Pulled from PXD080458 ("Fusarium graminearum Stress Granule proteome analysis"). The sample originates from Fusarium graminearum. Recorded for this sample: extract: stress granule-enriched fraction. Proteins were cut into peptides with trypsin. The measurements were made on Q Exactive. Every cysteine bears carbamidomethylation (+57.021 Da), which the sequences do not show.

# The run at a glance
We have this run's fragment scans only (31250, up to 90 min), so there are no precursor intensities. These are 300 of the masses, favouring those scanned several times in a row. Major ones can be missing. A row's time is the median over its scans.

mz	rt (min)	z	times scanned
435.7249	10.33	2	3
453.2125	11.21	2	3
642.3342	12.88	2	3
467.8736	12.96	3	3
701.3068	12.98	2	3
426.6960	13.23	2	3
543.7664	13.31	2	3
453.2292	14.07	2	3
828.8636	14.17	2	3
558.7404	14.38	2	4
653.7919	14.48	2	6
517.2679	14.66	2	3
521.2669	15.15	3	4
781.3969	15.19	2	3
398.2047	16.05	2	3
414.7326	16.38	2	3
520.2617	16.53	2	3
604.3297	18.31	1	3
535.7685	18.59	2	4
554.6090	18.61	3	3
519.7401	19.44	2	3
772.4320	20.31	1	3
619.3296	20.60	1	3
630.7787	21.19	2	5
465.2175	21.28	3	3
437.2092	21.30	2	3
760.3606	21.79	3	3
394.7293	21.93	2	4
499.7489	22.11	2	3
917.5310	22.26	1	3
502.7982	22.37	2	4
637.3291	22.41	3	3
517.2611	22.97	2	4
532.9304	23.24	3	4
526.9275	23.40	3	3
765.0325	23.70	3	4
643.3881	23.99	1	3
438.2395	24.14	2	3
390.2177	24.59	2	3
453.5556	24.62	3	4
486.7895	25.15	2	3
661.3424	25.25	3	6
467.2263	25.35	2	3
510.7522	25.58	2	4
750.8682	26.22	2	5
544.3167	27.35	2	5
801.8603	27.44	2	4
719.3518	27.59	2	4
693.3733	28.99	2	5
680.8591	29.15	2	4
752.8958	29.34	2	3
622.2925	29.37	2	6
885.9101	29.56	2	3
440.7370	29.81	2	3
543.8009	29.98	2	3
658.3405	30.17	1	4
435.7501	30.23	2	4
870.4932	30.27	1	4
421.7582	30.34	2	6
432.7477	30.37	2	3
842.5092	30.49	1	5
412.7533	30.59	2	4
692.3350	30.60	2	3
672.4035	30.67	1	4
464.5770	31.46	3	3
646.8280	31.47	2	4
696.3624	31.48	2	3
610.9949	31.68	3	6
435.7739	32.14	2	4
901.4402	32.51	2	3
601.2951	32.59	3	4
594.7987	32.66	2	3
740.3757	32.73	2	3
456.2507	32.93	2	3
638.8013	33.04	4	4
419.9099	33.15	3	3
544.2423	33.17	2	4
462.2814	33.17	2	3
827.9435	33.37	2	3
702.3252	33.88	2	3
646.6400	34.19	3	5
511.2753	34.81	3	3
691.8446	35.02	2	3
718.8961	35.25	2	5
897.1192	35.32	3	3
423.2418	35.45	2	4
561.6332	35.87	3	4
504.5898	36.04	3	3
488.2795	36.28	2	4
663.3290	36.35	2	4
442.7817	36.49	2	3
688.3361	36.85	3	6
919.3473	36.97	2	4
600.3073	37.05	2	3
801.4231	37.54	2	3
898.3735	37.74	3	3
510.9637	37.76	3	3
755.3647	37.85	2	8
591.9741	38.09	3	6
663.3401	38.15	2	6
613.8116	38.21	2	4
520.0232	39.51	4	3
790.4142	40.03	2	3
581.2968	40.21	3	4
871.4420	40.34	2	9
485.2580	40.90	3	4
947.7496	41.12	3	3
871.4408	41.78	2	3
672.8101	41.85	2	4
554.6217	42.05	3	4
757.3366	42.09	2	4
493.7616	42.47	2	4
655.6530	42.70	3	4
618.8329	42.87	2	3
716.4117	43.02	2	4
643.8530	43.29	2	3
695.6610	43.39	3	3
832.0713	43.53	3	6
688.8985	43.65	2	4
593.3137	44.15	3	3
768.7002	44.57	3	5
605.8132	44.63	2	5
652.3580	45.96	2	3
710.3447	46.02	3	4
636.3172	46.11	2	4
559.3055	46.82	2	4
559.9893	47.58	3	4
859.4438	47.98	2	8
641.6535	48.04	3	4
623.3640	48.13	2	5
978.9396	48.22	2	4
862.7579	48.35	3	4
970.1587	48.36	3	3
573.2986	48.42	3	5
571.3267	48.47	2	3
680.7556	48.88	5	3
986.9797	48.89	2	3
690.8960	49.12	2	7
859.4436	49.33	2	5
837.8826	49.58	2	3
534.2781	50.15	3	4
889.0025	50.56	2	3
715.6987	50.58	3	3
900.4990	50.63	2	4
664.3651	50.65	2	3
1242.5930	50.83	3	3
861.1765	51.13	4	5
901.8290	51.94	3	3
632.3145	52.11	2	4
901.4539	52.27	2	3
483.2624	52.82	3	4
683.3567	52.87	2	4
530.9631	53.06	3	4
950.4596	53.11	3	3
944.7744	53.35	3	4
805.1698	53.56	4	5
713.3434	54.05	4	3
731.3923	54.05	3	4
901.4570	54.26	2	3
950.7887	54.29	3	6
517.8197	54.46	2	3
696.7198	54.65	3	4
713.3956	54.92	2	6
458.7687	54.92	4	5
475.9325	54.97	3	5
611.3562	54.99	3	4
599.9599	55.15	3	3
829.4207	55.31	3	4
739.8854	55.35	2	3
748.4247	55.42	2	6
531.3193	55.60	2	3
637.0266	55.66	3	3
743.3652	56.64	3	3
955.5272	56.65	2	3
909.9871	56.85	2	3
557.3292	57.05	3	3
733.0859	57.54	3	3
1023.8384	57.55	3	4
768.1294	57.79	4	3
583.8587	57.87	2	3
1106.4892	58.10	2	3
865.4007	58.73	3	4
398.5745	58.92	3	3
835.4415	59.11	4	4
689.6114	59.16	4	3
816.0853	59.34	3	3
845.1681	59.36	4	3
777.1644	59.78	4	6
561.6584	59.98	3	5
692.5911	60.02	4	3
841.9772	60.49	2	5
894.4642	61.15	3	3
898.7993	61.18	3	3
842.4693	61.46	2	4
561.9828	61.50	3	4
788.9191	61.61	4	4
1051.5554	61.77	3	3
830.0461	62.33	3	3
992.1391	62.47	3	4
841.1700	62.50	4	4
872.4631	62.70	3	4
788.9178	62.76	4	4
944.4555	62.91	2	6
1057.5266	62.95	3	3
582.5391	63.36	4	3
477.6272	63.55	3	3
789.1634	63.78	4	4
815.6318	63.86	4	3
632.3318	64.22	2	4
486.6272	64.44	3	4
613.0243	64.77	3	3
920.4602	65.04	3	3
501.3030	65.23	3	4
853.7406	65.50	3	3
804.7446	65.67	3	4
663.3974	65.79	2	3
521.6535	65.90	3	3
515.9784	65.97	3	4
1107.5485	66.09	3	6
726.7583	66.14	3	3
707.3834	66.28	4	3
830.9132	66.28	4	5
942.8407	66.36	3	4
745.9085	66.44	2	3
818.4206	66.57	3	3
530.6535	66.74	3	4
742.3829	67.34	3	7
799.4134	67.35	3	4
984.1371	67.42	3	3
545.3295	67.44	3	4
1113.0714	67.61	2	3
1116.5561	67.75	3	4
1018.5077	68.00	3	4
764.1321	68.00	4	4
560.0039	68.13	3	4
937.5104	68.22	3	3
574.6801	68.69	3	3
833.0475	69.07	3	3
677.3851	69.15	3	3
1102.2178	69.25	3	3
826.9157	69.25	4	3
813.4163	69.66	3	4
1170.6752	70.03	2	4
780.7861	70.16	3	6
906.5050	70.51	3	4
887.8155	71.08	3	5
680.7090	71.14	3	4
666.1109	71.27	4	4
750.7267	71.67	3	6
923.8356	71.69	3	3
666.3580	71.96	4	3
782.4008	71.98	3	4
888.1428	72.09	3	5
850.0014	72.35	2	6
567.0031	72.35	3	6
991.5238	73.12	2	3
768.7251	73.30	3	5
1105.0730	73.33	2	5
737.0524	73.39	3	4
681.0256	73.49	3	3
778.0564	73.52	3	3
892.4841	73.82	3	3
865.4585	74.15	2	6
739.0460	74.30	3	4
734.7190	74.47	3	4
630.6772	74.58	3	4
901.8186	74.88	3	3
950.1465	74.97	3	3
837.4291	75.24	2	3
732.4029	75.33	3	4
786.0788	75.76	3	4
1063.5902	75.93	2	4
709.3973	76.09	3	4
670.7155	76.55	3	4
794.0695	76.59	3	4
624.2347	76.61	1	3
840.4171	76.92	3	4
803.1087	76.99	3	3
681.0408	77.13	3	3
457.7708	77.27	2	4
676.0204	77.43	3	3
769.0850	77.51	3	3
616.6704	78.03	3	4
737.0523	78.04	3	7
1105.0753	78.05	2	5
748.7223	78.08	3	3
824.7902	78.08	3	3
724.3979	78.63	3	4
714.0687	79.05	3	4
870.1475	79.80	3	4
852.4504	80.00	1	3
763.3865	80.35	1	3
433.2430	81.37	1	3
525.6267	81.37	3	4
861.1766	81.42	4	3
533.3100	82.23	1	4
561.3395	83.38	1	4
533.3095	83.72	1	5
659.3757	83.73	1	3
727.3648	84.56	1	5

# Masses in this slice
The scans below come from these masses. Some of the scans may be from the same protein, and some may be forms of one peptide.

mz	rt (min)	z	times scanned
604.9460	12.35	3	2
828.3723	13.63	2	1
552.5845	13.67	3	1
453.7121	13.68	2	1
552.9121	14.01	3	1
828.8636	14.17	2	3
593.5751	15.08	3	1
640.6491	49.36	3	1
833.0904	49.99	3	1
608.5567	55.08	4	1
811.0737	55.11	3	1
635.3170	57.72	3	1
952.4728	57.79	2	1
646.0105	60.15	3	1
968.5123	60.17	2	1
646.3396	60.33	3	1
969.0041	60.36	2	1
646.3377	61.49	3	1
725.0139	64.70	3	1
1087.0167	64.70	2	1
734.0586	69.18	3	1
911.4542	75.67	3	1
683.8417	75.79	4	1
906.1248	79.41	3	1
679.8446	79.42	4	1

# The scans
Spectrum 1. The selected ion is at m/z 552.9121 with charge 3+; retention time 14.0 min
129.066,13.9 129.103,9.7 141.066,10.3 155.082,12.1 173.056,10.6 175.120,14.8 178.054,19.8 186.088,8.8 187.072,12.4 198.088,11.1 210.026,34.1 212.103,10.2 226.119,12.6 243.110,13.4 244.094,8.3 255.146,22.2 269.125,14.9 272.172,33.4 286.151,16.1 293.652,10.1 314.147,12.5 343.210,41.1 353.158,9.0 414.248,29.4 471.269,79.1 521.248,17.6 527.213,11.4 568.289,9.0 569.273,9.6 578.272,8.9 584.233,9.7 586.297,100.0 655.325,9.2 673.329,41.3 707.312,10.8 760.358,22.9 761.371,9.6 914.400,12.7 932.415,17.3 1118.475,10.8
Peaks accounted for:
- b2, 129.07
- GP internal, 155.08
- GD internal, 173.06
- y1, 175.12
- b3, 186.09
- GE internal, 187.07
- AGP internal, 226.12
- b4, 243.11
- GEG internal, 244.09
- y2-NH3, 255.15
- y2, 272.17
- a5, 286.15
- y6^2, 293.65
- b5, 314.15
- y3, 343.21
- b6-H2O, 353.16
- y4, 414.25
- y5, 471.27
- b8-H2O, 521.25
- PAGEGD internal, 527.21
- y6-NH3, 569.27
- b9-H2O, 578.27
- y6, 586.30
- y7, 673.33
- b10-H2O, 707.31
- y8, 760.36
- y10-H2O, 914.40
- y10, 932.42
- y12, 1118.48
Peptide call: GAGGAGPAGEGDSSN[Deamidated]GAAPR
Probability correct: 99%
Lower-ranked matches: nothing close
Protein: Vacuolar protein sorting-associated protein 74 (FUG_LOCUS356339, A0A4U9FDY5, Gibberella zeae)

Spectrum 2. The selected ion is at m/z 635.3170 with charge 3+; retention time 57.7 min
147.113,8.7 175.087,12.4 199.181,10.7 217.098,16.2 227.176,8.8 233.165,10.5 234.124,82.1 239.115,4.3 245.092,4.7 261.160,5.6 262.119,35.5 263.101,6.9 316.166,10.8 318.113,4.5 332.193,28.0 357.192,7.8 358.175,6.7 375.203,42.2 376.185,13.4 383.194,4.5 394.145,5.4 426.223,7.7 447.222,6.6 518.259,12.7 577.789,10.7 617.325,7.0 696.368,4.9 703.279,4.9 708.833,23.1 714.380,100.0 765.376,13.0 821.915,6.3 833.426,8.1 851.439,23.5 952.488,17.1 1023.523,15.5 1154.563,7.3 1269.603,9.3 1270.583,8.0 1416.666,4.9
Peaks accounted for:
- y1, 147.11
- LL-CO internal, 199.18
- LL internal, 227.18
- FL-CO internal, 233.17
- a2, 234.12
- TH internal, 239.12
- b2-NH3, 245.09
- FL internal, 261.16
- b2, 262.12
- FD internal, 263.10
- DMA internal, 318.11
- y4, 332.19
- b3-H2O, 357.19
- b3-NH3, 358.18
- b3, 375.20
- LFD internal, 376.19
- PVAD internal, 383.19
- FDM internal, 394.15
- y9^2, 426.22
- y5, 447.22
- y6, 518.26
- y12^2, 577.79
- y7, 617.33
- y8-H2O, 696.37
- y14^2, 708.83
- y8, 714.38
- y15^2, 765.38
- y16^2, 821.92
- y9-H2O, 833.43
- y9, 851.44
- y10, 952.49
- y11, 1023.52
- y12, 1154.56
- y13, 1269.60
- b11-NH3, 1270.58
- y14, 1416.67
Peptide call: NFLLFDMATHPVADGGAK
Probability correct: 99%
Lower-ranked matches: nothing close
Protein: Vacuolar protein sorting-associated protein 74 (FUG_LOCUS356339, A0A4U9FDY5, Gibberella zeae)

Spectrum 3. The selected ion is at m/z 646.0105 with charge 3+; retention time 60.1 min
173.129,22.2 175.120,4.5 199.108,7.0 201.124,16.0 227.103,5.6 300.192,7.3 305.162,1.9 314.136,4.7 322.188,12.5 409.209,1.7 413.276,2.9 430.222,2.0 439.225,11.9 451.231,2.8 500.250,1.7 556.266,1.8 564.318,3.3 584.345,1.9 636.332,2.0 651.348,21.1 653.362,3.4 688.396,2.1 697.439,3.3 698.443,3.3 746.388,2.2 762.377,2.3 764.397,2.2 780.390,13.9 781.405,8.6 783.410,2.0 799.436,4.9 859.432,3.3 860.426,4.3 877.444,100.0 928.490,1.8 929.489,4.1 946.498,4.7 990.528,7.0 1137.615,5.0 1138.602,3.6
Peaks accounted for:
- a2, 173.13
- y1, 175.12
- PE-CO internal, 199.11
- b2, 201.12
- PE internal, 227.10
- b3, 300.19
- y2-NH3, 305.16
- PES internal, 314.14
- y2, 322.19
- b4, 413.28
- y7-H2O^2, 430.22
- y7^2, 439.23
- y3, 451.23
- PESLE internal, 556.27
- y4, 564.32
- b6, 584.35
- y5, 651.35
- b7-H2O, 653.36
- y13^2, 762.38
- y6, 780.39
- b8, 799.44
- y7-H2O, 859.43
- y7, 877.44
- b9-H2O, 928.49
- b9, 946.50
- y8, 990.53
Peptide call: TVVLNGSQFLPESLEFR
Probability correct: 99%
Lower-ranked matches: nothing close
Protein: Vacuolar protein sorting-associated protein 74 (FUG_LOCUS356339, A0A4U9FDY5, Gibberella zeae)

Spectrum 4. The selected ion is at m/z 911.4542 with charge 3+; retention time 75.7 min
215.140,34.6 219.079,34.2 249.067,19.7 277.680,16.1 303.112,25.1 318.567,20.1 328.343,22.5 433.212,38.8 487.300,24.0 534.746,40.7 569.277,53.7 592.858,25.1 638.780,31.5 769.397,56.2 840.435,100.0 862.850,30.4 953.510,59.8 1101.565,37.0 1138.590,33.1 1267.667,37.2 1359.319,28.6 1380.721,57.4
Peaks accounted for:
- b2, 215.14
- AM[Oxidation] internal, 219.08
- CAA internal, 303.11
- b4, 433.21
- y5, 569.28
- y7, 769.40
- y8, 840.44
- y9, 953.51
- y11, 1138.59
- y13, 1380.72
Peptide call: TIAM[Oxidation]VCAAYAANVLENALASLGHEAR
Probability correct: 90%
Lower-ranked matches: nothing close
Protein: Vacuolar protein sorting-associated protein 74 (FUG_LOCUS356339, A0A4U9FDY5, Gibberella zeae)

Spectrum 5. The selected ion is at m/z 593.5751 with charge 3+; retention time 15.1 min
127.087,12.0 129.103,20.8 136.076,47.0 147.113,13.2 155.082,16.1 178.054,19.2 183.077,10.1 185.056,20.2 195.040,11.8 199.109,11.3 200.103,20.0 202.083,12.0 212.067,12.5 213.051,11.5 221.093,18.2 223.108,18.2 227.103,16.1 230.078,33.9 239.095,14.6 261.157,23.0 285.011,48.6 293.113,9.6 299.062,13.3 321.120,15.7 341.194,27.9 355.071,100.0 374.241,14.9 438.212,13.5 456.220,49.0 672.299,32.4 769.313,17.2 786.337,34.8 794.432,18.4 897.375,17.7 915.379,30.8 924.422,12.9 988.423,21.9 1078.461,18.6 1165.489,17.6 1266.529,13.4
Peaks accounted for:
- GP-CO internal, 127.09
- y1-H2O, 129.10
- immonium Y, 136.08
- y1, 147.11
- GP internal, 155.08
- PE-CO internal, 199.11
- a2, 202.08
- b2-H2O, 212.07
- b2-NH3, 213.05
- PE internal, 227.10
- b2, 230.08
- YE internal, 293.11
- y3, 341.19
- y4-H2O, 438.21
- y4, 456.22
- y6, 672.30
- y7-NH3, 769.31
- y7, 786.34
- y8-H2O, 897.38
- y8, 915.38
- y9, 1078.46
- y10, 1165.49
- y11, 1266.53
Peptide call: DNGPETSYENSEN[Deamidated]GHK
Probability correct: 98%
Lower-ranked matches: nothing close
Protein: Vacuolar protein sorting-associated protein 74 (FUG_LOCUS356339, A0A4U9FDY5, Gibberella zeae)

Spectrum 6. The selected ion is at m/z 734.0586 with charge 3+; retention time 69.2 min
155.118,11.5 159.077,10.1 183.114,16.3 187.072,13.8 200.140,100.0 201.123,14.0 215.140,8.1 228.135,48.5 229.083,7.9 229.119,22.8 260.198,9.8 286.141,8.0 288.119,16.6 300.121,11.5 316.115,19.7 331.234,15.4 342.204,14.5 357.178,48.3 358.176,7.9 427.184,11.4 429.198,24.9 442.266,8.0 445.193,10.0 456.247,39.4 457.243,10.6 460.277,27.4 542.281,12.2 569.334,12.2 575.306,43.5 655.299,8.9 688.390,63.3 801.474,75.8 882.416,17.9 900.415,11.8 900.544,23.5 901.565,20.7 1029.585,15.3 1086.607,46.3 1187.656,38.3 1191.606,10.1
Peaks accounted for:
- TG internal, 159.08
- GE internal, 187.07
- a2, 200.14
- EV-CO internal, 201.12
- TL internal, 215.14
- b2, 228.14
- EV internal, 229.12
- y2, 260.20
- GEV internal, 286.14
- TGE internal, 288.12
- DEA internal, 316.12
- y3, 331.23
- IEV internal, 342.20
- b3, 357.18
- LDEA internal, 429.20
- y4-H2O, 442.27
- IDDT internal, 445.19
- b4, 456.25
- y4, 460.28
- b5, 569.33
- y5, 575.31
- y6, 688.39
- y7, 801.47
- b8-H2O, 882.42
- y8, 900.54
- y9, 1029.59
- y10, 1086.61
- y11, 1187.66
Peptide call: NIEVIDDTLTGEVLLDEALK
Probability correct: 99%
Lower-ranked matches: nothing close
Protein: Vacuolar protein sorting-associated protein 74 (FUG_LOCUS356339, A0A4U9FDY5, Gibberella zeae)

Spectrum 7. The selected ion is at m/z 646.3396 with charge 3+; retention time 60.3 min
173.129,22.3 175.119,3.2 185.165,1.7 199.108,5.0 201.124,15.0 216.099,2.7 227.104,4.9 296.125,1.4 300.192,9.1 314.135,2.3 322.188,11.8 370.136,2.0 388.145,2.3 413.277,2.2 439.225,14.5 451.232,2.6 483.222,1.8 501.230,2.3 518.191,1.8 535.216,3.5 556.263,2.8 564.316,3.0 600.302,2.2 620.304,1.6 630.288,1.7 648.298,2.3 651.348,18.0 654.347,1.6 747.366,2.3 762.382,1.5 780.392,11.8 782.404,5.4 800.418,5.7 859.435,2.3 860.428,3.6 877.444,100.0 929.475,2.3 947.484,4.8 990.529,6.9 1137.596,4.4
Compared with scan 3, this peptide measures about 0.99 Da heavier. Shared peaks include that scan's y2, y3, y4, y5, y6, y7, y7^2 and y8. Moved by the same mass: scan 3's b8 to 800.42, b9 to 947.48.
Peaks accounted for:
- a2, 173.13
- y1, 175.12
- PE-CO internal, 199.11
- b2, 201.12
- SQ internal, 216.10
- PE internal, 227.10
- PES-H2O internal, 296.13
- b3, 300.19
- PES internal, 314.14
- y2, 322.19
- N[Deamidated]GSQ internal, 388.15
- b4, 413.28
- y7^2, 439.23
- y3, 451.23
- PESLE internal, 556.26
- y4, 564.32
- y5, 651.35
- b7-H2O, 654.35
- y6-H2O, 762.38
- y6, 780.39
- b8-H2O, 782.40
- b8, 800.42
- y7-H2O, 859.44
- y7, 877.44
- b9-H2O, 929.48
- b9, 947.48
- y8, 990.53
- y9, 1137.60
Peptide call: TVVLN[Deamidated]GSQFLPESLEFR
Probability correct: 95%
Lower-ranked matches: nothing close
Protein: Vacuolar protein sorting-associated protein 74 (FUG_LOCUS356339, A0A4U9FDY5, Gibberella zeae)

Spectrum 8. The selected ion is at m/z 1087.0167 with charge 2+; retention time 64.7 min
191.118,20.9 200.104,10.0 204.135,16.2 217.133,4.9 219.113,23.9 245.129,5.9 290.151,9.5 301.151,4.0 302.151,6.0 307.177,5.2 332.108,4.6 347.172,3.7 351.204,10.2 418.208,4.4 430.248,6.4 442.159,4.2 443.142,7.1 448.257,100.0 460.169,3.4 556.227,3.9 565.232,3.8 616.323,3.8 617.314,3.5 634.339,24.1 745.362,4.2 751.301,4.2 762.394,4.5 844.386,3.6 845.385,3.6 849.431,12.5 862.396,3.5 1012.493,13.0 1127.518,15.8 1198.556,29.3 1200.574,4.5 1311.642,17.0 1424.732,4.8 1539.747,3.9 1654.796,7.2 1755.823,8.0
Peaks accounted for:
- a2, 191.12
- AQ internal, 200.10
- y2, 204.14
- PF-CO internal, 217.13
- b2, 219.11
- PF internal, 245.13
- b3, 290.15
- AQT internal, 301.15
- PFG internal, 302.15
- TDD internal, 332.11
- FAQ internal, 347.17
- y3, 351.20
- b4, 418.21
- y4-H2O, 430.25
- y4, 448.26
- QTDD internal, 460.17
- y5-NH3, 617.31
- y5, 634.34
- y6-NH3, 745.36
- y6, 762.39
- b8-H2O, 844.39
- b8-H2O 13C, 845.39
- y7, 849.43
- b8, 862.40
- y8, 1012.49
- y9, 1127.52
- y10, 1198.56
- y11, 1311.64
- y12, 1424.73
- y13, 1539.75
- y15, 1755.82
Peptide call: AFAQTDDLLADYSQWPFGK
Probability correct: 99%
Lower-ranked matches: nothing close
Protein: Vacuolar protein sorting-associated protein 74 (FUG_LOCUS356339, A0A4U9FDY5, Gibberella zeae)

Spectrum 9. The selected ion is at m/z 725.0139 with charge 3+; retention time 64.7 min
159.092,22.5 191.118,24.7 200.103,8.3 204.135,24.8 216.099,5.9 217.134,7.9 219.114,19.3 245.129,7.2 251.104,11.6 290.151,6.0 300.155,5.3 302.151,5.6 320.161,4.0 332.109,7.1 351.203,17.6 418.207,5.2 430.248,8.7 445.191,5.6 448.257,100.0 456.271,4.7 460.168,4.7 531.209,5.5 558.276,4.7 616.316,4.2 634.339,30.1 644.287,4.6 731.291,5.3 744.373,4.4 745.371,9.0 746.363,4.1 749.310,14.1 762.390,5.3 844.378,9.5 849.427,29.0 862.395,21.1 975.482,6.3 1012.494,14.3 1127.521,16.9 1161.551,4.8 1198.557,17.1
Same neutral mass as scan 8, at another charge and at about the same time. Recurring here: that scan's y3, y4, y5, y6, y7, y8, y9 and y10.
Peaks accounted for:
- immonium W, 159.09
- a2, 191.12
- AQ internal, 200.10
- y2, 204.14
- SQ internal, 216.10
- PF-CO internal, 217.13
- b2, 219.11
- PF internal, 245.13
- YS internal, 251.10
- b3, 290.15
- LAD internal, 300.16
- PFG internal, 302.15
- TDD internal, 332.11
- y3, 351.20
- b4, 418.21
- y4-H2O, 430.25
- TDDL internal, 445.19
- y4, 448.26
- QTDD internal, 460.17
- y5, 634.34
- y6-NH3, 745.37
- b7, 749.31
- y6, 762.39
- b8-H2O, 844.38
- y7, 849.43
- b8, 862.40
- b9, 975.48
- y8, 1012.49
- y9, 1127.52
- b11, 1161.55
- y10, 1198.56
Peptide call: AFAQTDDLLADYSQWPFGK
Probability correct: 99%
Lower-ranked matches: nothing close
Protein: Vacuolar protein sorting-associated protein 74 (FUG_LOCUS356339, A0A4U9FDY5, Gibberella zeae)

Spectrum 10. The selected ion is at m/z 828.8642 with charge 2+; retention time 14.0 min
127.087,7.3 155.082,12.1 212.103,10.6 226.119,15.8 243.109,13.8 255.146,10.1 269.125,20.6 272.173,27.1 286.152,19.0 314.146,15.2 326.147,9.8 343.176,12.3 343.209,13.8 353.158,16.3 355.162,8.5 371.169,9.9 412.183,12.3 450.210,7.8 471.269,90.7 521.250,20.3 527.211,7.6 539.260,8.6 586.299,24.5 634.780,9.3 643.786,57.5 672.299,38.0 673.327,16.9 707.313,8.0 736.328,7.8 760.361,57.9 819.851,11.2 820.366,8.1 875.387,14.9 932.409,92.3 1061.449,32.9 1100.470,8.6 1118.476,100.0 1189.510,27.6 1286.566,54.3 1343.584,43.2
Same neutral mass as scan 1, in a different charge state and at about the same time. The peaks in common include that scan's y2, y3, y5, y6, y7, y8, y10 and y12.
Peaks accounted for:
- GP-CO internal, 127.09
- GP internal, 155.08
- AGP internal, 226.12
- b4, 243.11
- y2-NH3, 255.15
- y2, 272.17
- a5, 286.15
- b5, 314.15
- a6, 343.18
- y3, 343.21
- b6-H2O, 353.16
- PAGE internal, 355.16
- b6, 371.17
- PAGEG internal, 412.18
- b7-H2O, 450.21
- y5, 471.27
- b8-H2O, 521.25
- PAGEGD internal, 527.21
- b8, 539.26
- y6, 586.30
- y14-H2O^2, 634.78
- y14^2, 643.79
- y15^2, 672.30
- y7, 673.33
- b10-H2O, 707.31
- y17^2, 736.33
- y8, 760.36
- y9, 875.39
- y10, 932.41
- y11, 1061.45
- y12-H2O, 1100.47
- y12, 1118.48
- y13, 1189.51
- y14, 1286.57
- y15, 1343.58
Peptide call: GAGGAGPAGEGDSSN[Deamidated]GAAPR
Probability correct: 99%
Lower-ranked matches: nothing close
Protein: Vacuolar protein sorting-associated protein 74 (FUG_LOCUS356339, A0A4U9FDY5, Gibberella zeae)

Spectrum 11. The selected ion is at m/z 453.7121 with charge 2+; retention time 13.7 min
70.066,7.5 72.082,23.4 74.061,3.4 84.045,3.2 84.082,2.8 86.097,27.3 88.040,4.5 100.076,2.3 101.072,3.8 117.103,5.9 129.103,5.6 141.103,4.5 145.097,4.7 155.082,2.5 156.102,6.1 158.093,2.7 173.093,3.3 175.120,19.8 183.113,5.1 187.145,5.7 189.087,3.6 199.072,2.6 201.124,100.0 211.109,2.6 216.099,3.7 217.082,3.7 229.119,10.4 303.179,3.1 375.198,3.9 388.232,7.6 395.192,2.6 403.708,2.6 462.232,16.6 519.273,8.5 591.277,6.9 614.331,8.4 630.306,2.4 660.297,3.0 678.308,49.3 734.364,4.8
Peaks accounted for:
- immonium E-H2O, 84.05
- immonium L/I, 86.10
- a1, 88.04
- y1-NH3, 158.09
- y1, 175.12
- SE-CO internal, 189.09
- SE-H2O internal, 199.07
- a2, 201.12
- b2-H2O, 211.11
- SE internal, 217.08
- b2, 229.12
- y3, 375.20
- y4, 462.23
- y5, 591.28
- y6-H2O, 660.30
- y6, 678.31
Peptide call: DISESAER
Probability correct: 90%
Lower-ranked matches: nothing close
Protein: Vacuolar protein sorting-associated protein 74 (FUG_LOCUS356339, A0A4U9FDY5, Gibberella zeae)

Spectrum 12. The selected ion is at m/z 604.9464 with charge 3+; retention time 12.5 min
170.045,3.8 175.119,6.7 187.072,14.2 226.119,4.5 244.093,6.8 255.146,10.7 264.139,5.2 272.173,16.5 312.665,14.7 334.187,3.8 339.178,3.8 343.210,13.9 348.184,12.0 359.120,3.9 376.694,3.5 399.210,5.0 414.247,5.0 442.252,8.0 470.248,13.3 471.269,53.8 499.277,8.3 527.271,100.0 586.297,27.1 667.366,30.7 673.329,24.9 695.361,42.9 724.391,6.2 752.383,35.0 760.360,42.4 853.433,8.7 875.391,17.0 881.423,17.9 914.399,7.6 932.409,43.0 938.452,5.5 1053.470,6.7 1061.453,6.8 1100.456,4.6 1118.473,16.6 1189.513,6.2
Against scan 1, the neutral mass is about 156.10 Da heavier. Shared peaks include scan 1's y3, y4, y5, y6, y7, y8, y10 and y12. Shifted by that mass: scan 1's b4 to 399.21 (b5 here), b5 to 470.25 (b6 here).
Peaks accounted for:
- y1, 175.12
- GE internal, 187.07
- AGP internal, 226.12
- GEG internal, 244.09
- y2-NH3, 255.15
- b7^2, 264.14
- y2, 272.17
- b8^2, 312.67
- b9-H2O^2, 339.18
- y3, 343.21
- b9^2, 348.18
- GEGD internal, 359.12
- b10^2, 376.69
- b5, 399.21
- y4, 414.25
- a6, 442.25
- b6, 470.25
- y5, 471.27
- a7, 499.28
- b7, 527.27
- y6, 586.30
- a9, 667.37
- y7, 673.33
- b9, 695.36
- a10, 724.39
- b10, 752.38
- y8, 760.36
- a11, 853.43
- y9, 875.39
- b11, 881.42
- y10-H2O, 914.40
- y10, 932.41
- b12, 938.45
- b13, 1053.47
- y11, 1061.45
- y12-H2O, 1100.46
- y12, 1118.47
- y13, 1189.51
Peptide call: RGAGGAGPAGEGDSSN[Deamidated]GAAPR
Probability correct: 99%
Lower-ranked matches: nothing close
Protein: Vacuolar protein sorting-associated protein 74 (FUG_LOCUS356339, A0A4U9FDY5, Gibberella zeae)

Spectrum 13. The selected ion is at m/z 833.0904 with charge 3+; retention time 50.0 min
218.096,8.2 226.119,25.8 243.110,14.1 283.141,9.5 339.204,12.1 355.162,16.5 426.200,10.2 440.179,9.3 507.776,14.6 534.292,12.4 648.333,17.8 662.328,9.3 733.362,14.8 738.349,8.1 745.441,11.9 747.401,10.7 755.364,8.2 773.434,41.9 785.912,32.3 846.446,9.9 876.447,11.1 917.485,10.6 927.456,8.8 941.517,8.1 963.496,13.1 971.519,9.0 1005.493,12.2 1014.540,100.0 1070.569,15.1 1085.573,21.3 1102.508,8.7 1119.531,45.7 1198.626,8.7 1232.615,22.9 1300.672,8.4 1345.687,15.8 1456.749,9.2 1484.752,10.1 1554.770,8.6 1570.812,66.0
Peaks accounted for:
- PQ internal, 226.12
- GAN internal, 243.11
- b3-H2O, 283.14
- LPQ internal, 339.20
- y5, 534.29
- y6, 648.33
- y7, 747.40
- y14^2, 785.91
- y8, 876.45
- b10, 927.46
- y18^2, 963.50
- y9, 1005.49
- y10-NH3, 1102.51
- y10, 1119.53
- y11, 1232.62
- y12, 1345.69
- y13-NH3, 1456.75
- y14, 1570.81
Peptide call: ATQN[Deamidated]GVGANLPQLINEEVNSGKDK
Probability correct: 85%
Lower-ranked matches: nothing close
Protein: Vacuolar protein sorting-associated protein 74 (FUG_LOCUS356339, A0A4U9FDY5, Gibberella zeae)

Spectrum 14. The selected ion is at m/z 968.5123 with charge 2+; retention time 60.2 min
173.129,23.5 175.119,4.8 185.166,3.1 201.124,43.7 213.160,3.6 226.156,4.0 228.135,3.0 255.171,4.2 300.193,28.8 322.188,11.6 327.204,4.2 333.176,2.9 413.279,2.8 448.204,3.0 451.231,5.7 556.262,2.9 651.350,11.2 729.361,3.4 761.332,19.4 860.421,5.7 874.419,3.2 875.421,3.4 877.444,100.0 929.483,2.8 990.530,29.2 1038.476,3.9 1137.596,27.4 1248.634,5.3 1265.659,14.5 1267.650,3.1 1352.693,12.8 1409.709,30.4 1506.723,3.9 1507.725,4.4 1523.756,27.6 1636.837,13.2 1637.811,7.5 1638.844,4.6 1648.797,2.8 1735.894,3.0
The same neutral mass as scan 3, at another charge and at about the same time. The peaks in common include that scan's b3, b4, y1, y2, y3, y5, y7 and y8.
Peaks accounted for:
- a2, 173.13
- y1, 175.12
- VL-CO internal, 185.17
- b2, 201.12
- VL internal, 213.16
- LN internal, 228.14
- b3, 300.19
- y2, 322.19
- VLN internal, 327.20
- b4, 413.28
- y3, 451.23
- PESLE internal, 556.26
- y5, 651.35
- y7-NH3, 860.42
- y7, 877.44
- b9-NH3, 929.48
- y8, 990.53
- y9, 1137.60
- y10-NH3, 1248.63
- y10, 1265.66
- y11, 1352.69
- y12, 1409.71
- y13-NH3, 1506.72
- y13-NH3 13C, 1507.73
- y13, 1523.76
- y14, 1636.84
- y15, 1735.89
Peptide call: TVVLNGSQFLPESLEFR
Probability correct: 99%
Lower-ranked matches: nothing close
Protein: Vacuolar protein sorting-associated protein 74 (FUG_LOCUS356339, A0A4U9FDY5, Gibberella zeae)
Probable co-eluting peptide: SDVPKPSDFGLSNFEELYIPTDDGEK (3+, m/z 967.12): y3 333.18, y4 448.20, y7 761.33, y8 874.42

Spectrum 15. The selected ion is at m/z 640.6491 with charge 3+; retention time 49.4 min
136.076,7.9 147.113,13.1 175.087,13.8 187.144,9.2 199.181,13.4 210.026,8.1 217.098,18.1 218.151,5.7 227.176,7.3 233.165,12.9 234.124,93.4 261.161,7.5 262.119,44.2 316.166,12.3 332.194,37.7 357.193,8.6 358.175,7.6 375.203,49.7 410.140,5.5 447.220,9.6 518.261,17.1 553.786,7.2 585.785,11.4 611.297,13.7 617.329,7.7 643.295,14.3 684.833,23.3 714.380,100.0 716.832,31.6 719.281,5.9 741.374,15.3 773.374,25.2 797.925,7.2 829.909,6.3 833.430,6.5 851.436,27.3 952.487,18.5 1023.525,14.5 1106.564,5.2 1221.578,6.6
Compared with scan 2, the neutral mass is about 16.00 Da heavier. The peaks in common include scan 2's y4, y5, y6, y7, y8, y9, y10 and y11. Shifted by that mass, divided by the ion's charge: scan 2's y12^2 to 585.79, y14^2 to 716.83, y15^2 to 773.37, y16^2 to 829.91.
Peaks accounted for:
- y1, 147.11
- LL-CO internal, 199.18
- y2, 218.15
- LL internal, 227.18
- FL-CO internal, 233.17
- a2, 234.12
- FL internal, 261.16
- b2, 262.12
- y4, 332.19
- b3-H2O, 357.19
- b3-NH3, 358.18
- b3, 375.20
- FDM[Oxidation] internal, 410.14
- y5, 447.22
- y6, 518.26
- y12-CH4SO^2, 553.79
- y12^2, 585.79
- y13-CH4SO^2, 611.30
- y7, 617.33
- y13^2, 643.30
- y14-CH4SO^2, 684.83
- y8, 714.38
- y14^2, 716.83
- y15-CH4SO^2, 741.37
- y15^2, 773.37
- y16^2, 829.91
- y9-H2O, 833.43
- y9, 851.44
- y10, 952.49
- y11, 1023.53
- y12-CH4SO, 1106.56
Peptide call: NFLLFDM[Oxidation]ATHPVADGGAK
Probability correct: 99%
Lower-ranked matches: nothing close
Protein: Vacuolar protein sorting-associated protein 74 (FUG_LOCUS356339, A0A4U9FDY5, Gibberella zeae)

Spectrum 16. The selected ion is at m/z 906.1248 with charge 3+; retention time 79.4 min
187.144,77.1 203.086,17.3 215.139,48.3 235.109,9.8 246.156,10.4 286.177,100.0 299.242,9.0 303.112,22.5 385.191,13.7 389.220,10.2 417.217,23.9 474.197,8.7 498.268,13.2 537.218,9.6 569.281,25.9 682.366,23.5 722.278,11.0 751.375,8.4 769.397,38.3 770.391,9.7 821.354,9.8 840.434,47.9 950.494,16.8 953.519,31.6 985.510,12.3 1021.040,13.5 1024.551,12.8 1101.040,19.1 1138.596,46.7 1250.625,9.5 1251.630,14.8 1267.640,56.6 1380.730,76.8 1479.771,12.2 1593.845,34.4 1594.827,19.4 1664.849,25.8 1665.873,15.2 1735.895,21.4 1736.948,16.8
Compared with scan 4, the neutral mass is about 15.99 Da lighter. Recurring here: that scan's b2, y5, y7, y8, y9, y11 and y13. Moved by the same mass: scan 4's b4 to 417.22.
Peaks accounted for:
- a2, 187.14
- AM internal, 203.09
- b2, 215.14
- AY internal, 235.11
- y2, 246.16
- b3, 286.18
- CAA internal, 303.11
- a4, 389.22
- b4, 417.22
- y5, 569.28
- y6, 682.37
- y7, 769.40
- y8, 840.43
- y9, 953.52
- y19^2, 985.51
- y20^2, 1021.04
- y10, 1024.55
- y21^2, 1101.04
- y11, 1138.60
- y12-NH3, 1250.63
- y24^2, 1251.63
- y12, 1267.64
- y13, 1380.73
- y15, 1593.85
- y17, 1735.90
Peptide call: TIAMVCAAYAANVLENALASLGHEAR
Probability correct: 99%
Lower-ranked matches: nothing close
Protein: Vacuolar protein sorting-associated protein 74 (FUG_LOCUS356339, A0A4U9FDY5, Gibberella zeae)

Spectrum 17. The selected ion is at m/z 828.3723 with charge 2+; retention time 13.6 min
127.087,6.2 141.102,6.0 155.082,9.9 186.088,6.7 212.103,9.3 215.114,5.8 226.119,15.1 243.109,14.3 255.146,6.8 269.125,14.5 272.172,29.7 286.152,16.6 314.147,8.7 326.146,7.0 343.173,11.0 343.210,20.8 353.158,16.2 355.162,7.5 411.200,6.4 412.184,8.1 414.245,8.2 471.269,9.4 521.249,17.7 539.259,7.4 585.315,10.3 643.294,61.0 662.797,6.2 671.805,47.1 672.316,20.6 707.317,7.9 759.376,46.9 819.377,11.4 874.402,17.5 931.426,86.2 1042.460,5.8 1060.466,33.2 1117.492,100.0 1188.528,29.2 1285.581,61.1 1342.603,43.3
Relative to scan 10, this peptide measures about 0.98 Da lighter. Shared peaks include that scan's b4, b5, b8, y2, y3 and y5. Moved by the same mass: scan 10's y6 to 585.32, y8 to 759.38, y9 to 874.40, y10 to 931.43, y11 to 1060.47.
Peaks accounted for:
- GP-CO internal, 127.09
- GP internal, 155.08
- b3, 186.09
- a4, 215.11
- AGP internal, 226.12
- b4, 243.11
- y2-NH3, 255.15
- y2, 272.17
- a5, 286.15
- b5, 314.15
- y3, 343.21
- b6-H2O, 353.16
- PAGE internal, 355.16
- PAGEG internal, 412.18
- y4, 414.25
- y5, 471.27
- b8-H2O, 521.25
- b8, 539.26
- y6, 585.32
- y14^2, 643.29
- y15-H2O^2, 662.80
- y15^2, 671.81
- y16^2, 707.32
- y8, 759.38
- parent-H2O^2, 819.38
- y9, 874.40
- y10, 931.43
- y11-H2O, 1042.46
- y11, 1060.47
- y12, 1117.49
- y13, 1188.53
- y14, 1285.58
- y15, 1342.60
Peptide call: GAGGAGPAGEGDSSNGAAPR
Probability correct: 99%
Lower-ranked matches: nothing close
Protein: Vacuolar protein sorting-associated protein 74 (FUG_LOCUS356339, A0A4U9FDY5, Gibberella zeae)

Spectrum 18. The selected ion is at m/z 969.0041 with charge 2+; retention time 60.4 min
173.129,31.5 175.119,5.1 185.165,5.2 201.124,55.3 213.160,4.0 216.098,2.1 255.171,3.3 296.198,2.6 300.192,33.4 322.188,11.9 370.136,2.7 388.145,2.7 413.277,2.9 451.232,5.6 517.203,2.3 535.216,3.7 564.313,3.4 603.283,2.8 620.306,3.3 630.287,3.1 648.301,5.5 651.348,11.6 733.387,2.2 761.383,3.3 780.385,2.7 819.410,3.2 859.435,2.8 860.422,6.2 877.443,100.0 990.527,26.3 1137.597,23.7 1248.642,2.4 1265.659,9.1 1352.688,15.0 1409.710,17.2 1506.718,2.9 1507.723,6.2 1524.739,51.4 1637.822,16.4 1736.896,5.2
Same neutral mass as scan 7, at another charge and at about the same time. Recurring here: that scan's y2, y3, y4, y5, y6, y7, y8 and y9.
Peaks accounted for:
- a2, 173.13
- y1, 175.12
- VL-CO internal, 185.17
- b2, 201.12
- VL internal, 213.16
- SQ internal, 216.10
- b3, 300.19
- y2, 322.19
- N[Deamidated]GSQ internal, 388.15
- b4, 413.28
- y3, 451.23
- y4, 564.31
- y5, 651.35
- y6, 780.39
- y14^2, 819.41
- y7-H2O, 859.44
- y7-NH3, 860.42
- y7, 877.44
- y8, 990.53
- y9, 1137.60
- y10, 1265.66
- y11, 1352.69
- y12, 1409.71
- y13-H2O, 1506.72
- y13-NH3, 1507.72
- y13, 1524.74
- y14, 1637.82
- y15, 1736.90
Peptide call: TVVLN[Deamidated]GSQFLPESLEFR
Probability correct: 99%
Lower-ranked matches: nothing close
Protein: Vacuolar protein sorting-associated protein 74 (FUG_LOCUS356339, A0A4U9FDY5, Gibberella zeae)

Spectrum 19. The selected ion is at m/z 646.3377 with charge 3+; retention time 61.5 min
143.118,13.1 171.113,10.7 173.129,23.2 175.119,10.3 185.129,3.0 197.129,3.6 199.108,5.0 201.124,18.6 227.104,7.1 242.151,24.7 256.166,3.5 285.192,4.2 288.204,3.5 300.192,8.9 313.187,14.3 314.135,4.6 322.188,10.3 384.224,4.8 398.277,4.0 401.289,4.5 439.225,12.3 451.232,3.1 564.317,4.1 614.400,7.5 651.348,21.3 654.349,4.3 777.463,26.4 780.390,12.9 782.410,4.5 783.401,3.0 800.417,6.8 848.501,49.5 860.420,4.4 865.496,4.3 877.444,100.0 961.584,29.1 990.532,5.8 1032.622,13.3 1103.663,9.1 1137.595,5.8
Same neutral mass as scan 18, at another charge. Recurring here: that scan's y2, y3, y4, y5, y6, y7, y8 and y9.
Peaks accounted for:
- a2, 173.13
- y1, 175.12
- PE-CO internal, 199.11
- b2, 201.12
- PE internal, 227.10
- b3, 300.19
- PES internal, 314.14
- y2, 322.19
- y7^2, 439.23
- y3, 451.23
- y4, 564.32
- y5, 651.35
- b7-H2O, 654.35
- y6, 780.39
- b8-H2O, 782.41
- b8, 800.42
- y7-NH3, 860.42
- y7, 877.44
- y8, 990.53
- y9, 1137.60
Peptide call: TVVLN[Deamidated]GSQFLPESLEFR
Probability correct: 95%
Lower-ranked matches: nothing close
Protein: Vacuolar protein sorting-associated protein 74 (FUG_LOCUS356339, A0A4U9FDY5, Gibberella zeae)

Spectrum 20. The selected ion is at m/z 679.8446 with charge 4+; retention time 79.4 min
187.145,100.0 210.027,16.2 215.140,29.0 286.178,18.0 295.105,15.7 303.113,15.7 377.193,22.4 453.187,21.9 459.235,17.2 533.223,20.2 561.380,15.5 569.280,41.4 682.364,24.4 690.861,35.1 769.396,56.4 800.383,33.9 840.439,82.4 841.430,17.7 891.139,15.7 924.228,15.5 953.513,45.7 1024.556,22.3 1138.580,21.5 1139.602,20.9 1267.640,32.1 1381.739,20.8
Same neutral mass as scan 16, at another charge and at about the same time. Recurring here: scan 16's y5, y6, y7, y8, y9, y10, y11 and y12.
Peaks accounted for:
- a2, 187.15
- b2, 215.14
- b3, 286.18
- CAA internal, 303.11
- y5, 569.28
- y6, 682.36
- y13^2, 690.86
- y7, 769.40
- b8-H2O, 800.38
- y8, 840.44
- y9, 953.51
- y10, 1024.56
- y11, 1138.58
- y12, 1267.64
Peptide call: TIAMVCAAYAANVLENALASLGHEAR
Probability correct: 90%
Lower-ranked matches: nothing close
Protein: Vacuolar protein sorting-associated protein 74 (FUG_LOCUS356339, A0A4U9FDY5, Gibberella zeae)

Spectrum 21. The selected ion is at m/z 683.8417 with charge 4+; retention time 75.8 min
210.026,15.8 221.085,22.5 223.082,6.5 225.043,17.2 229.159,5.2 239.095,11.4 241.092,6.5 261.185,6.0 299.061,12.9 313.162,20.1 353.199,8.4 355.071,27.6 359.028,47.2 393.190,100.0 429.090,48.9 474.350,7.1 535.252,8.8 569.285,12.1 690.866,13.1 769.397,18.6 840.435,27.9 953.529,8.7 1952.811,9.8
Same neutral mass as scan 4, in a different charge state and at about the same time. The peaks in common include that scan's y5, y7, y8 and y9.
Peaks accounted for:
- y5, 569.29
- y13^2, 690.87
- y7, 769.40
- y8, 840.44
- y9, 953.53
Peptide call: TIAM[Oxidation]VCAAYAANVLENALASLGHEAR
Probability correct: 60%
Lower-ranked matches: nothing close
Protein: Vacuolar protein sorting-associated protein 74 (FUG_LOCUS356339, A0A4U9FDY5, Gibberella zeae), if the peptide is right

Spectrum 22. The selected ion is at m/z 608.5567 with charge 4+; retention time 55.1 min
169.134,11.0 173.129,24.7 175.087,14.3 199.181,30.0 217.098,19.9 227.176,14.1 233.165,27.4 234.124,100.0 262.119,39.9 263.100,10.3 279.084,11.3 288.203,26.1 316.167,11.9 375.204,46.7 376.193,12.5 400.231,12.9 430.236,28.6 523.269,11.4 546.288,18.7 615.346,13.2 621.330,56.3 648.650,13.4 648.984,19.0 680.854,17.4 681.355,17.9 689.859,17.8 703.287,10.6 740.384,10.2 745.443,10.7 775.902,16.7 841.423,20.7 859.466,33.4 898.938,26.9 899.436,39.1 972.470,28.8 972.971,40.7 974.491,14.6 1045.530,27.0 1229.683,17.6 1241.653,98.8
Compared with scan 2, this peptide measures about 527.27 Da heavier. Recurring here: that scan's b2 and b3. Moved by the same mass, divided by the ion's charge: scan 2's y4 to 859.47 (y8 here), y5 to 974.49 (y9 here), y6 to 1045.53 (y10 here), y8 to 1241.65 (y12 here), y9^2 to 689.86 (y13^2 here).
Peaks accounted for:
- LL-CO internal, 199.18
- LL internal, 227.18
- a2, 234.12
- b2, 262.12
- y2, 288.20
- b3, 375.20
- y8^2, 430.24
- y10^2, 523.27
- y4, 546.29
- y12^2, 621.33
- y18^3, 648.65
- y18^3 13C, 648.98
- y13-H2O^2, 680.85
- y13-H2O^2 13C, 681.36
- y13^2, 689.86
- y14^2, 740.38
- y15^2, 775.90
- y16^2, 841.42
- y8, 859.47
- y17^2, 898.94
- y17^2 13C, 899.44
- y18^2, 972.47
- y18^2 13C, 972.97
- y9, 974.49
- y10, 1045.53
- y12, 1241.65
Peptide call: NFLLFDMATHPVADGGAKEEIR
Probability correct: 99%
Lower-ranked matches: nothing close
Protein: Vacuolar protein sorting-associated protein 74 (FUG_LOCUS356339, A0A4U9FDY5, Gibberella zeae)

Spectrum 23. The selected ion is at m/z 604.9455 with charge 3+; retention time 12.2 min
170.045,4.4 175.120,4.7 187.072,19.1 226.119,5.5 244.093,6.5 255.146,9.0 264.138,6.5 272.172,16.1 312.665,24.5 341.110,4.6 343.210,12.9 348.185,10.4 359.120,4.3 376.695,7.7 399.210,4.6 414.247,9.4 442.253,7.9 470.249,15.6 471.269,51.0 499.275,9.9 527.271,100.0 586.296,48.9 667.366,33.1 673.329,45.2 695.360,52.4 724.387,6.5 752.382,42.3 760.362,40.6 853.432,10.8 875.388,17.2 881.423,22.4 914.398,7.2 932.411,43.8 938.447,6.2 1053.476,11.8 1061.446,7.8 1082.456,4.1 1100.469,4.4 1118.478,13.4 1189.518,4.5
The same precursor as scan 12 and at about the same time. The peaks in common include that scan's y6, y7, y8, y9, y10, y11, y12 and y13.
Peaks accounted for:
- y1, 175.12
- GE internal, 187.07
- AGP internal, 226.12
- GEG internal, 244.09
- y2-NH3, 255.15
- b7^2, 264.14
- y2, 272.17
- b8^2, 312.67
- y3, 343.21
- b9^2, 348.19
- GEGD internal, 359.12
- b10^2, 376.70
- b5, 399.21
- y4, 414.25
- a6, 442.25
- b6, 470.25
- y5, 471.27
- a7, 499.28
- b7, 527.27
- y6, 586.30
- a9, 667.37
- y7, 673.33
- b9, 695.36
- a10, 724.39
- b10, 752.38
- y8, 760.36
- a11, 853.43
- y9, 875.39
- b11, 881.42
- y10-H2O, 914.40
- y10, 932.41
- b12, 938.45
- b13, 1053.48
- y11, 1061.45
- y12-H2O, 1100.47
- y12, 1118.48
- y13, 1189.52
Peptide call: RGAGGAGPAGEGDSSN[Deamidated]GAAPR
Probability correct: 99%
Lower-ranked matches: nothing close
Protein: Vacuolar protein sorting-associated protein 74 (FUG_LOCUS356339, A0A4U9FDY5, Gibberella zeae)

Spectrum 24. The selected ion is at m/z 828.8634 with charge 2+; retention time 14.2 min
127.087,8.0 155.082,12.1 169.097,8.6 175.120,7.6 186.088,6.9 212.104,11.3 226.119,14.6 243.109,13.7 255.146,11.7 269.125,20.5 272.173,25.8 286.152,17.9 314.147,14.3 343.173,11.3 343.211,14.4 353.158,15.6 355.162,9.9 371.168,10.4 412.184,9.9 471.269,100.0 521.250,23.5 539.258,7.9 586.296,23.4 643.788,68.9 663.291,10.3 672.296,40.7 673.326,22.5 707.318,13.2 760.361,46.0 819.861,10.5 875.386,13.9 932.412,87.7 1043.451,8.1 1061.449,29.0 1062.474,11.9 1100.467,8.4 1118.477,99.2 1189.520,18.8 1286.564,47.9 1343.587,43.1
The same precursor as scan 10 and at about the same time. Recurring here: scan 10's y10, y11, y12, y13, y14, y14^2, y15 and y15^2.
Peaks accounted for:
- GP-CO internal, 127.09
- GP internal, 155.08
- PA internal, 169.10
- y1, 175.12
- b3, 186.09
- AGP internal, 226.12
- b4, 243.11
- y2-NH3, 255.15
- y2, 272.17
- a5, 286.15
- b5, 314.15
- a6, 343.17
- y3, 343.21
- b6-H2O, 353.16
- PAGE internal, 355.16
- b6, 371.17
- PAGEG internal, 412.18
- y5, 471.27
- b8-H2O, 521.25
- b8, 539.26
- y6, 586.30
- y14^2, 643.79
- y15-H2O^2, 663.29
- y15^2, 672.30
- y7, 673.33
- b10-H2O, 707.32
- y8, 760.36
- parent-H2O^2, 819.86
- y9, 875.39
- y10, 932.41
- y11-H2O, 1043.45
- y11, 1061.45
- y12-H2O, 1100.47
- y12, 1118.48
- y13, 1189.52
- y14, 1286.56
- y15, 1343.59
Peptide call: GAGGAGPAGEGDSSN[Deamidated]GAAPR
Probability correct: 99%
Lower-ranked matches: nothing close
Protein: Vacuolar protein sorting-associated protein 74 (FUG_LOCUS356339, A0A4U9FDY5, Gibberella zeae)

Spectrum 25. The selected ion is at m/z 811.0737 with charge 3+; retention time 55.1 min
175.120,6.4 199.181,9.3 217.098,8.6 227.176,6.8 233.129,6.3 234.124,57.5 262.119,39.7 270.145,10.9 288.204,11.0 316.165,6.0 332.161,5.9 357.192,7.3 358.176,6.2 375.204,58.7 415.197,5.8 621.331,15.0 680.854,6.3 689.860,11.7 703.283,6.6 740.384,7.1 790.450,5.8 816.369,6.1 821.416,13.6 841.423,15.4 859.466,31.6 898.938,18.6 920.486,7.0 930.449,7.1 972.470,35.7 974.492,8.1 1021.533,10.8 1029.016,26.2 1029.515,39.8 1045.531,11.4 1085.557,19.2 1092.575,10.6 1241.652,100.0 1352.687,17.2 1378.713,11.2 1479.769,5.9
The same neutral mass as scan 22, at another charge and at about the same time. Recurring here: scan 22's y10, y12, y12^2, y13^2, y14^2, y16^2, y17^2 and y18^2.
Peaks accounted for:
- y1, 175.12
- LL-CO internal, 199.18
- LL internal, 227.18
- a2, 234.12
- b2, 262.12
- y2, 288.20
- b3-H2O, 357.19
- b3-NH3, 358.18
- b3, 375.20
- y12^2, 621.33
- y13-H2O^2, 680.85
- y13^2, 689.86
- y14^2, 740.38
- y16^2, 841.42
- y8, 859.47
- y17^2, 898.94
- y18^2, 972.47
- y9, 974.49
- y19^2, 1029.02
- y19^2 13C, 1029.52
- y10, 1045.53
- y20^2, 1085.56
- y12, 1241.65
- y13, 1378.71
- y14, 1479.77
Peptide call: NFLLFDMATHPVADGGAKEEIR
Probability correct: 99%
Lower-ranked matches: nothing close
Protein: Vacuolar protein sorting-associated protein 74 (FUG_LOCUS356339, A0A4U9FDY5, Gibberella zeae)

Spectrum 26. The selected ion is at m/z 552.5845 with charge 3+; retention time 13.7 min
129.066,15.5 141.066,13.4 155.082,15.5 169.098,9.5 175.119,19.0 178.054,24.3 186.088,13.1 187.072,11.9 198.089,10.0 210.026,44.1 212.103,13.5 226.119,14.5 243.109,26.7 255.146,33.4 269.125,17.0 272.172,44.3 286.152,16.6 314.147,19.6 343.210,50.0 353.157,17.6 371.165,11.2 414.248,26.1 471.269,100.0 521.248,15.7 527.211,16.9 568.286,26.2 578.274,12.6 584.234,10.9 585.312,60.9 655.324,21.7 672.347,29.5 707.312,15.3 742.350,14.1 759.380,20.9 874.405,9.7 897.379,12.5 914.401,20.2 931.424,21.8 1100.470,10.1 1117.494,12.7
Same neutral mass as scan 17, in a different charge state and at about the same time. Shared peaks include that scan's y3, y4, y5, y6, y8, y9, y10 and y12.
Peaks accounted for:
- b2, 129.07
- GP internal, 155.08
- PA internal, 169.10
- y1, 175.12
- b3, 186.09
- GE internal, 187.07
- AGP internal, 226.12
- b4, 243.11
- y2-NH3, 255.15
- y2, 272.17
- a5, 286.15
- b5, 314.15
- y3, 343.21
- b6-H2O, 353.16
- b6, 371.17
- y4, 414.25
- y5, 471.27
- b8-H2O, 521.25
- PAGEGD internal, 527.21
- y6-NH3, 568.29
- b9-H2O, 578.27
- y6, 585.31
- y7-NH3, 655.32
- y7, 672.35
- y8-NH3, 742.35
- y8, 759.38
- y9, 874.41
- b12, 897.38
- y10-NH3, 914.40
- y10, 931.42
- y12-NH3, 1100.47
- y12, 1117.49
Peptide call: GAGGAGPAGEGDSSNGAAPR
Probability correct: 99%
Lower-ranked matches: nothing close
Protein: Vacuolar protein sorting-associated protein 74 (FUG_LOCUS356339, A0A4U9FDY5, Gibberella zeae)

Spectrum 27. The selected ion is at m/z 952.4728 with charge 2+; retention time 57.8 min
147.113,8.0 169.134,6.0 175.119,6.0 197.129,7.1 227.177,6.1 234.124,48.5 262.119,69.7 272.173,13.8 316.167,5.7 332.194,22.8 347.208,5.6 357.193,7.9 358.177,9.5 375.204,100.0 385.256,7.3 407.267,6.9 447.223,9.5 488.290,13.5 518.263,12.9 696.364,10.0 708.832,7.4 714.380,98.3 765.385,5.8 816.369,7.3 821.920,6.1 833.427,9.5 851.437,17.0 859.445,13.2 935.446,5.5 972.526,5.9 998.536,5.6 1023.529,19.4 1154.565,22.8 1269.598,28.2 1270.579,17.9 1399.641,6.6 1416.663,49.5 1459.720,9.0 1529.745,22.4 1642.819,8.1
The same neutral mass as scan 2, in a different charge state and at about the same time. The peaks in common include that scan's y9, y11, y12, y13, y14, y14^2, y15^2 and y16^2.
Peaks accounted for:
- y1, 147.11
- PV-CO internal, 169.13
- PV internal, 197.13
- LL internal, 227.18
- a2, 234.12
- b2, 262.12
- y4, 332.19
- a3, 347.21
- b3-H2O, 357.19
- b3-NH3, 358.18
- b3, 375.20
- y5, 447.22
- b4, 488.29
- y6, 518.26
- y8-H2O, 696.36
- y14^2, 708.83
- y8, 714.38
- y15^2, 765.39
- y16^2, 821.92
- y9-H2O, 833.43
- y9, 851.44
- b8-NH3, 935.45
- y11, 1023.53
- y12, 1154.57
- y13, 1269.60
- b11-NH3, 1270.58
- y14-NH3, 1399.64
- y14, 1416.66
- y15, 1529.75
- y16, 1642.82
Peptide call: NFLLFDMATHPVADGGAK
Probability correct: 99%
Lower-ranked matches: nothing close
Protein: Vacuolar protein sorting-associated protein 74 (FUG_LOCUS356339, A0A4U9FDY5, Gibberella zeae)

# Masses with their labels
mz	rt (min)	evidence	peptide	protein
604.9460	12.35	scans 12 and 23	RGAGGAGPAGEGDSSN[Deamidated]GAAPR	Vacuolar protein sorting-associated protein 74 (A0A4U9FDY5)
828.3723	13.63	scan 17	GAGGAGPAGEGDSSNGAAPR	Vacuolar protein sorting-associated protein 74 (A0A4U9FDY5)
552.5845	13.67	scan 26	GAGGAGPAGEGDSSNGAAPR	Vacuolar protein sorting-associated protein 74 (A0A4U9FDY5)
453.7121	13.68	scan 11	DISESAER	Vacuolar protein sorting-associated protein 74 (A0A4U9FDY5)
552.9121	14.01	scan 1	GAGGAGPAGEGDSSN[Deamidated]GAAPR	Vacuolar protein sorting-associated protein 74 (A0A4U9FDY5)
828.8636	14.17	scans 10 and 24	GAGGAGPAGEGDSSN[Deamidated]GAAPR	Vacuolar protein sorting-associated protein 74 (A0A4U9FDY5)
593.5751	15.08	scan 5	DNGPETSYENSEN[Deamidated]GHK	Vacuolar protein sorting-associated protein 74 (A0A4U9FDY5)
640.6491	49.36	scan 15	NFLLFDM[Oxidation]ATHPVADGGAK	Vacuolar protein sorting-associated protein 74 (A0A4U9FDY5)
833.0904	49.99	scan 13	ATQN[Deamidated]GVGANLPQLINEEVNSGKDK	Vacuolar protein sorting-associated protein 74 (A0A4U9FDY5)
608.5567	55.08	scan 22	NFLLFDMATHPVADGGAKEEIR	Vacuolar protein sorting-associated protein 74 (A0A4U9FDY5)
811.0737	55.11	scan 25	NFLLFDMATHPVADGGAKEEIR	Vacuolar protein sorting-associated protein 74 (A0A4U9FDY5)
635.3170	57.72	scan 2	NFLLFDMATHPVADGGAK	Vacuolar protein sorting-associated protein 74 (A0A4U9FDY5)
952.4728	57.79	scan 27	NFLLFDMATHPVADGGAK	Vacuolar protein sorting-associated protein 74 (A0A4U9FDY5)
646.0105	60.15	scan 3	TVVLNGSQFLPESLEFR	Vacuolar protein sorting-associated protein 74 (A0A4U9FDY5)
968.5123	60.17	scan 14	TVVLNGSQFLPESLEFR	Vacuolar protein sorting-associated protein 74 (A0A4U9FDY5)
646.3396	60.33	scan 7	TVVLN[Deamidated]GSQFLPESLEFR	Vacuolar protein sorting-associated protein 74 (A0A4U9FDY5)
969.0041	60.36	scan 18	TVVLN[Deamidated]GSQFLPESLEFR	Vacuolar protein sorting-associated protein 74 (A0A4U9FDY5)
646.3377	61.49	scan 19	TVVLN[Deamidated]GSQFLPESLEFR	Vacuolar protein sorting-associated protein 74 (A0A4U9FDY5)
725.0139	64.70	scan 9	AFAQTDDLLADYSQWPFGK	Vacuolar protein sorting-associated protein 74 (A0A4U9FDY5)
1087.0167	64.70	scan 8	AFAQTDDLLADYSQWPFGK	Vacuolar protein sorting-associated protein 74 (A0A4U9FDY5)
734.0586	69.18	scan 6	NIEVIDDTLTGEVLLDEALK	Vacuolar protein sorting-associated protein 74 (A0A4U9FDY5)
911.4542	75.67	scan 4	TIAM[Oxidation]VCAAYAANVLENALASLGHEAR	Vacuolar protein sorting-associated protein 74 (A0A4U9FDY5)
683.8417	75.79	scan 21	TIAM[Oxidation]VCAAYAANVLENALASLGHEAR (uncertain)	Vacuolar protein sorting-associated protein 74 (A0A4U9FDY5), if the peptide is right
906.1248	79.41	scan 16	TIAMVCAAYAANVLENALASLGHEAR	Vacuolar protein sorting-associated protein 74 (A0A4U9FDY5)
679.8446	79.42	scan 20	TIAMVCAAYAANVLENALASLGHEAR	Vacuolar protein sorting-associated protein 74 (A0A4U9FDY5)

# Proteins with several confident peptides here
- Scans 1, 2, 3, 4, 5, 6, 7, 8, 9, 10, 11, 12, 13, 14, 15, 16, 17, 18, 19, 20, 22, 23, 24, 25, 26 and 27: 11 peptides of Vacuolar protein sorting-associated protein 74 (FUG_LOCUS356339, A0A4U9FDY5, Gibberella zeae). These scans cover residues 54-74, 82-97, 104-111, 186-205, 259-280, 291-307, 311-336, 339-357 and 359-382 of its 403 residues. Scan 21 may belong here too.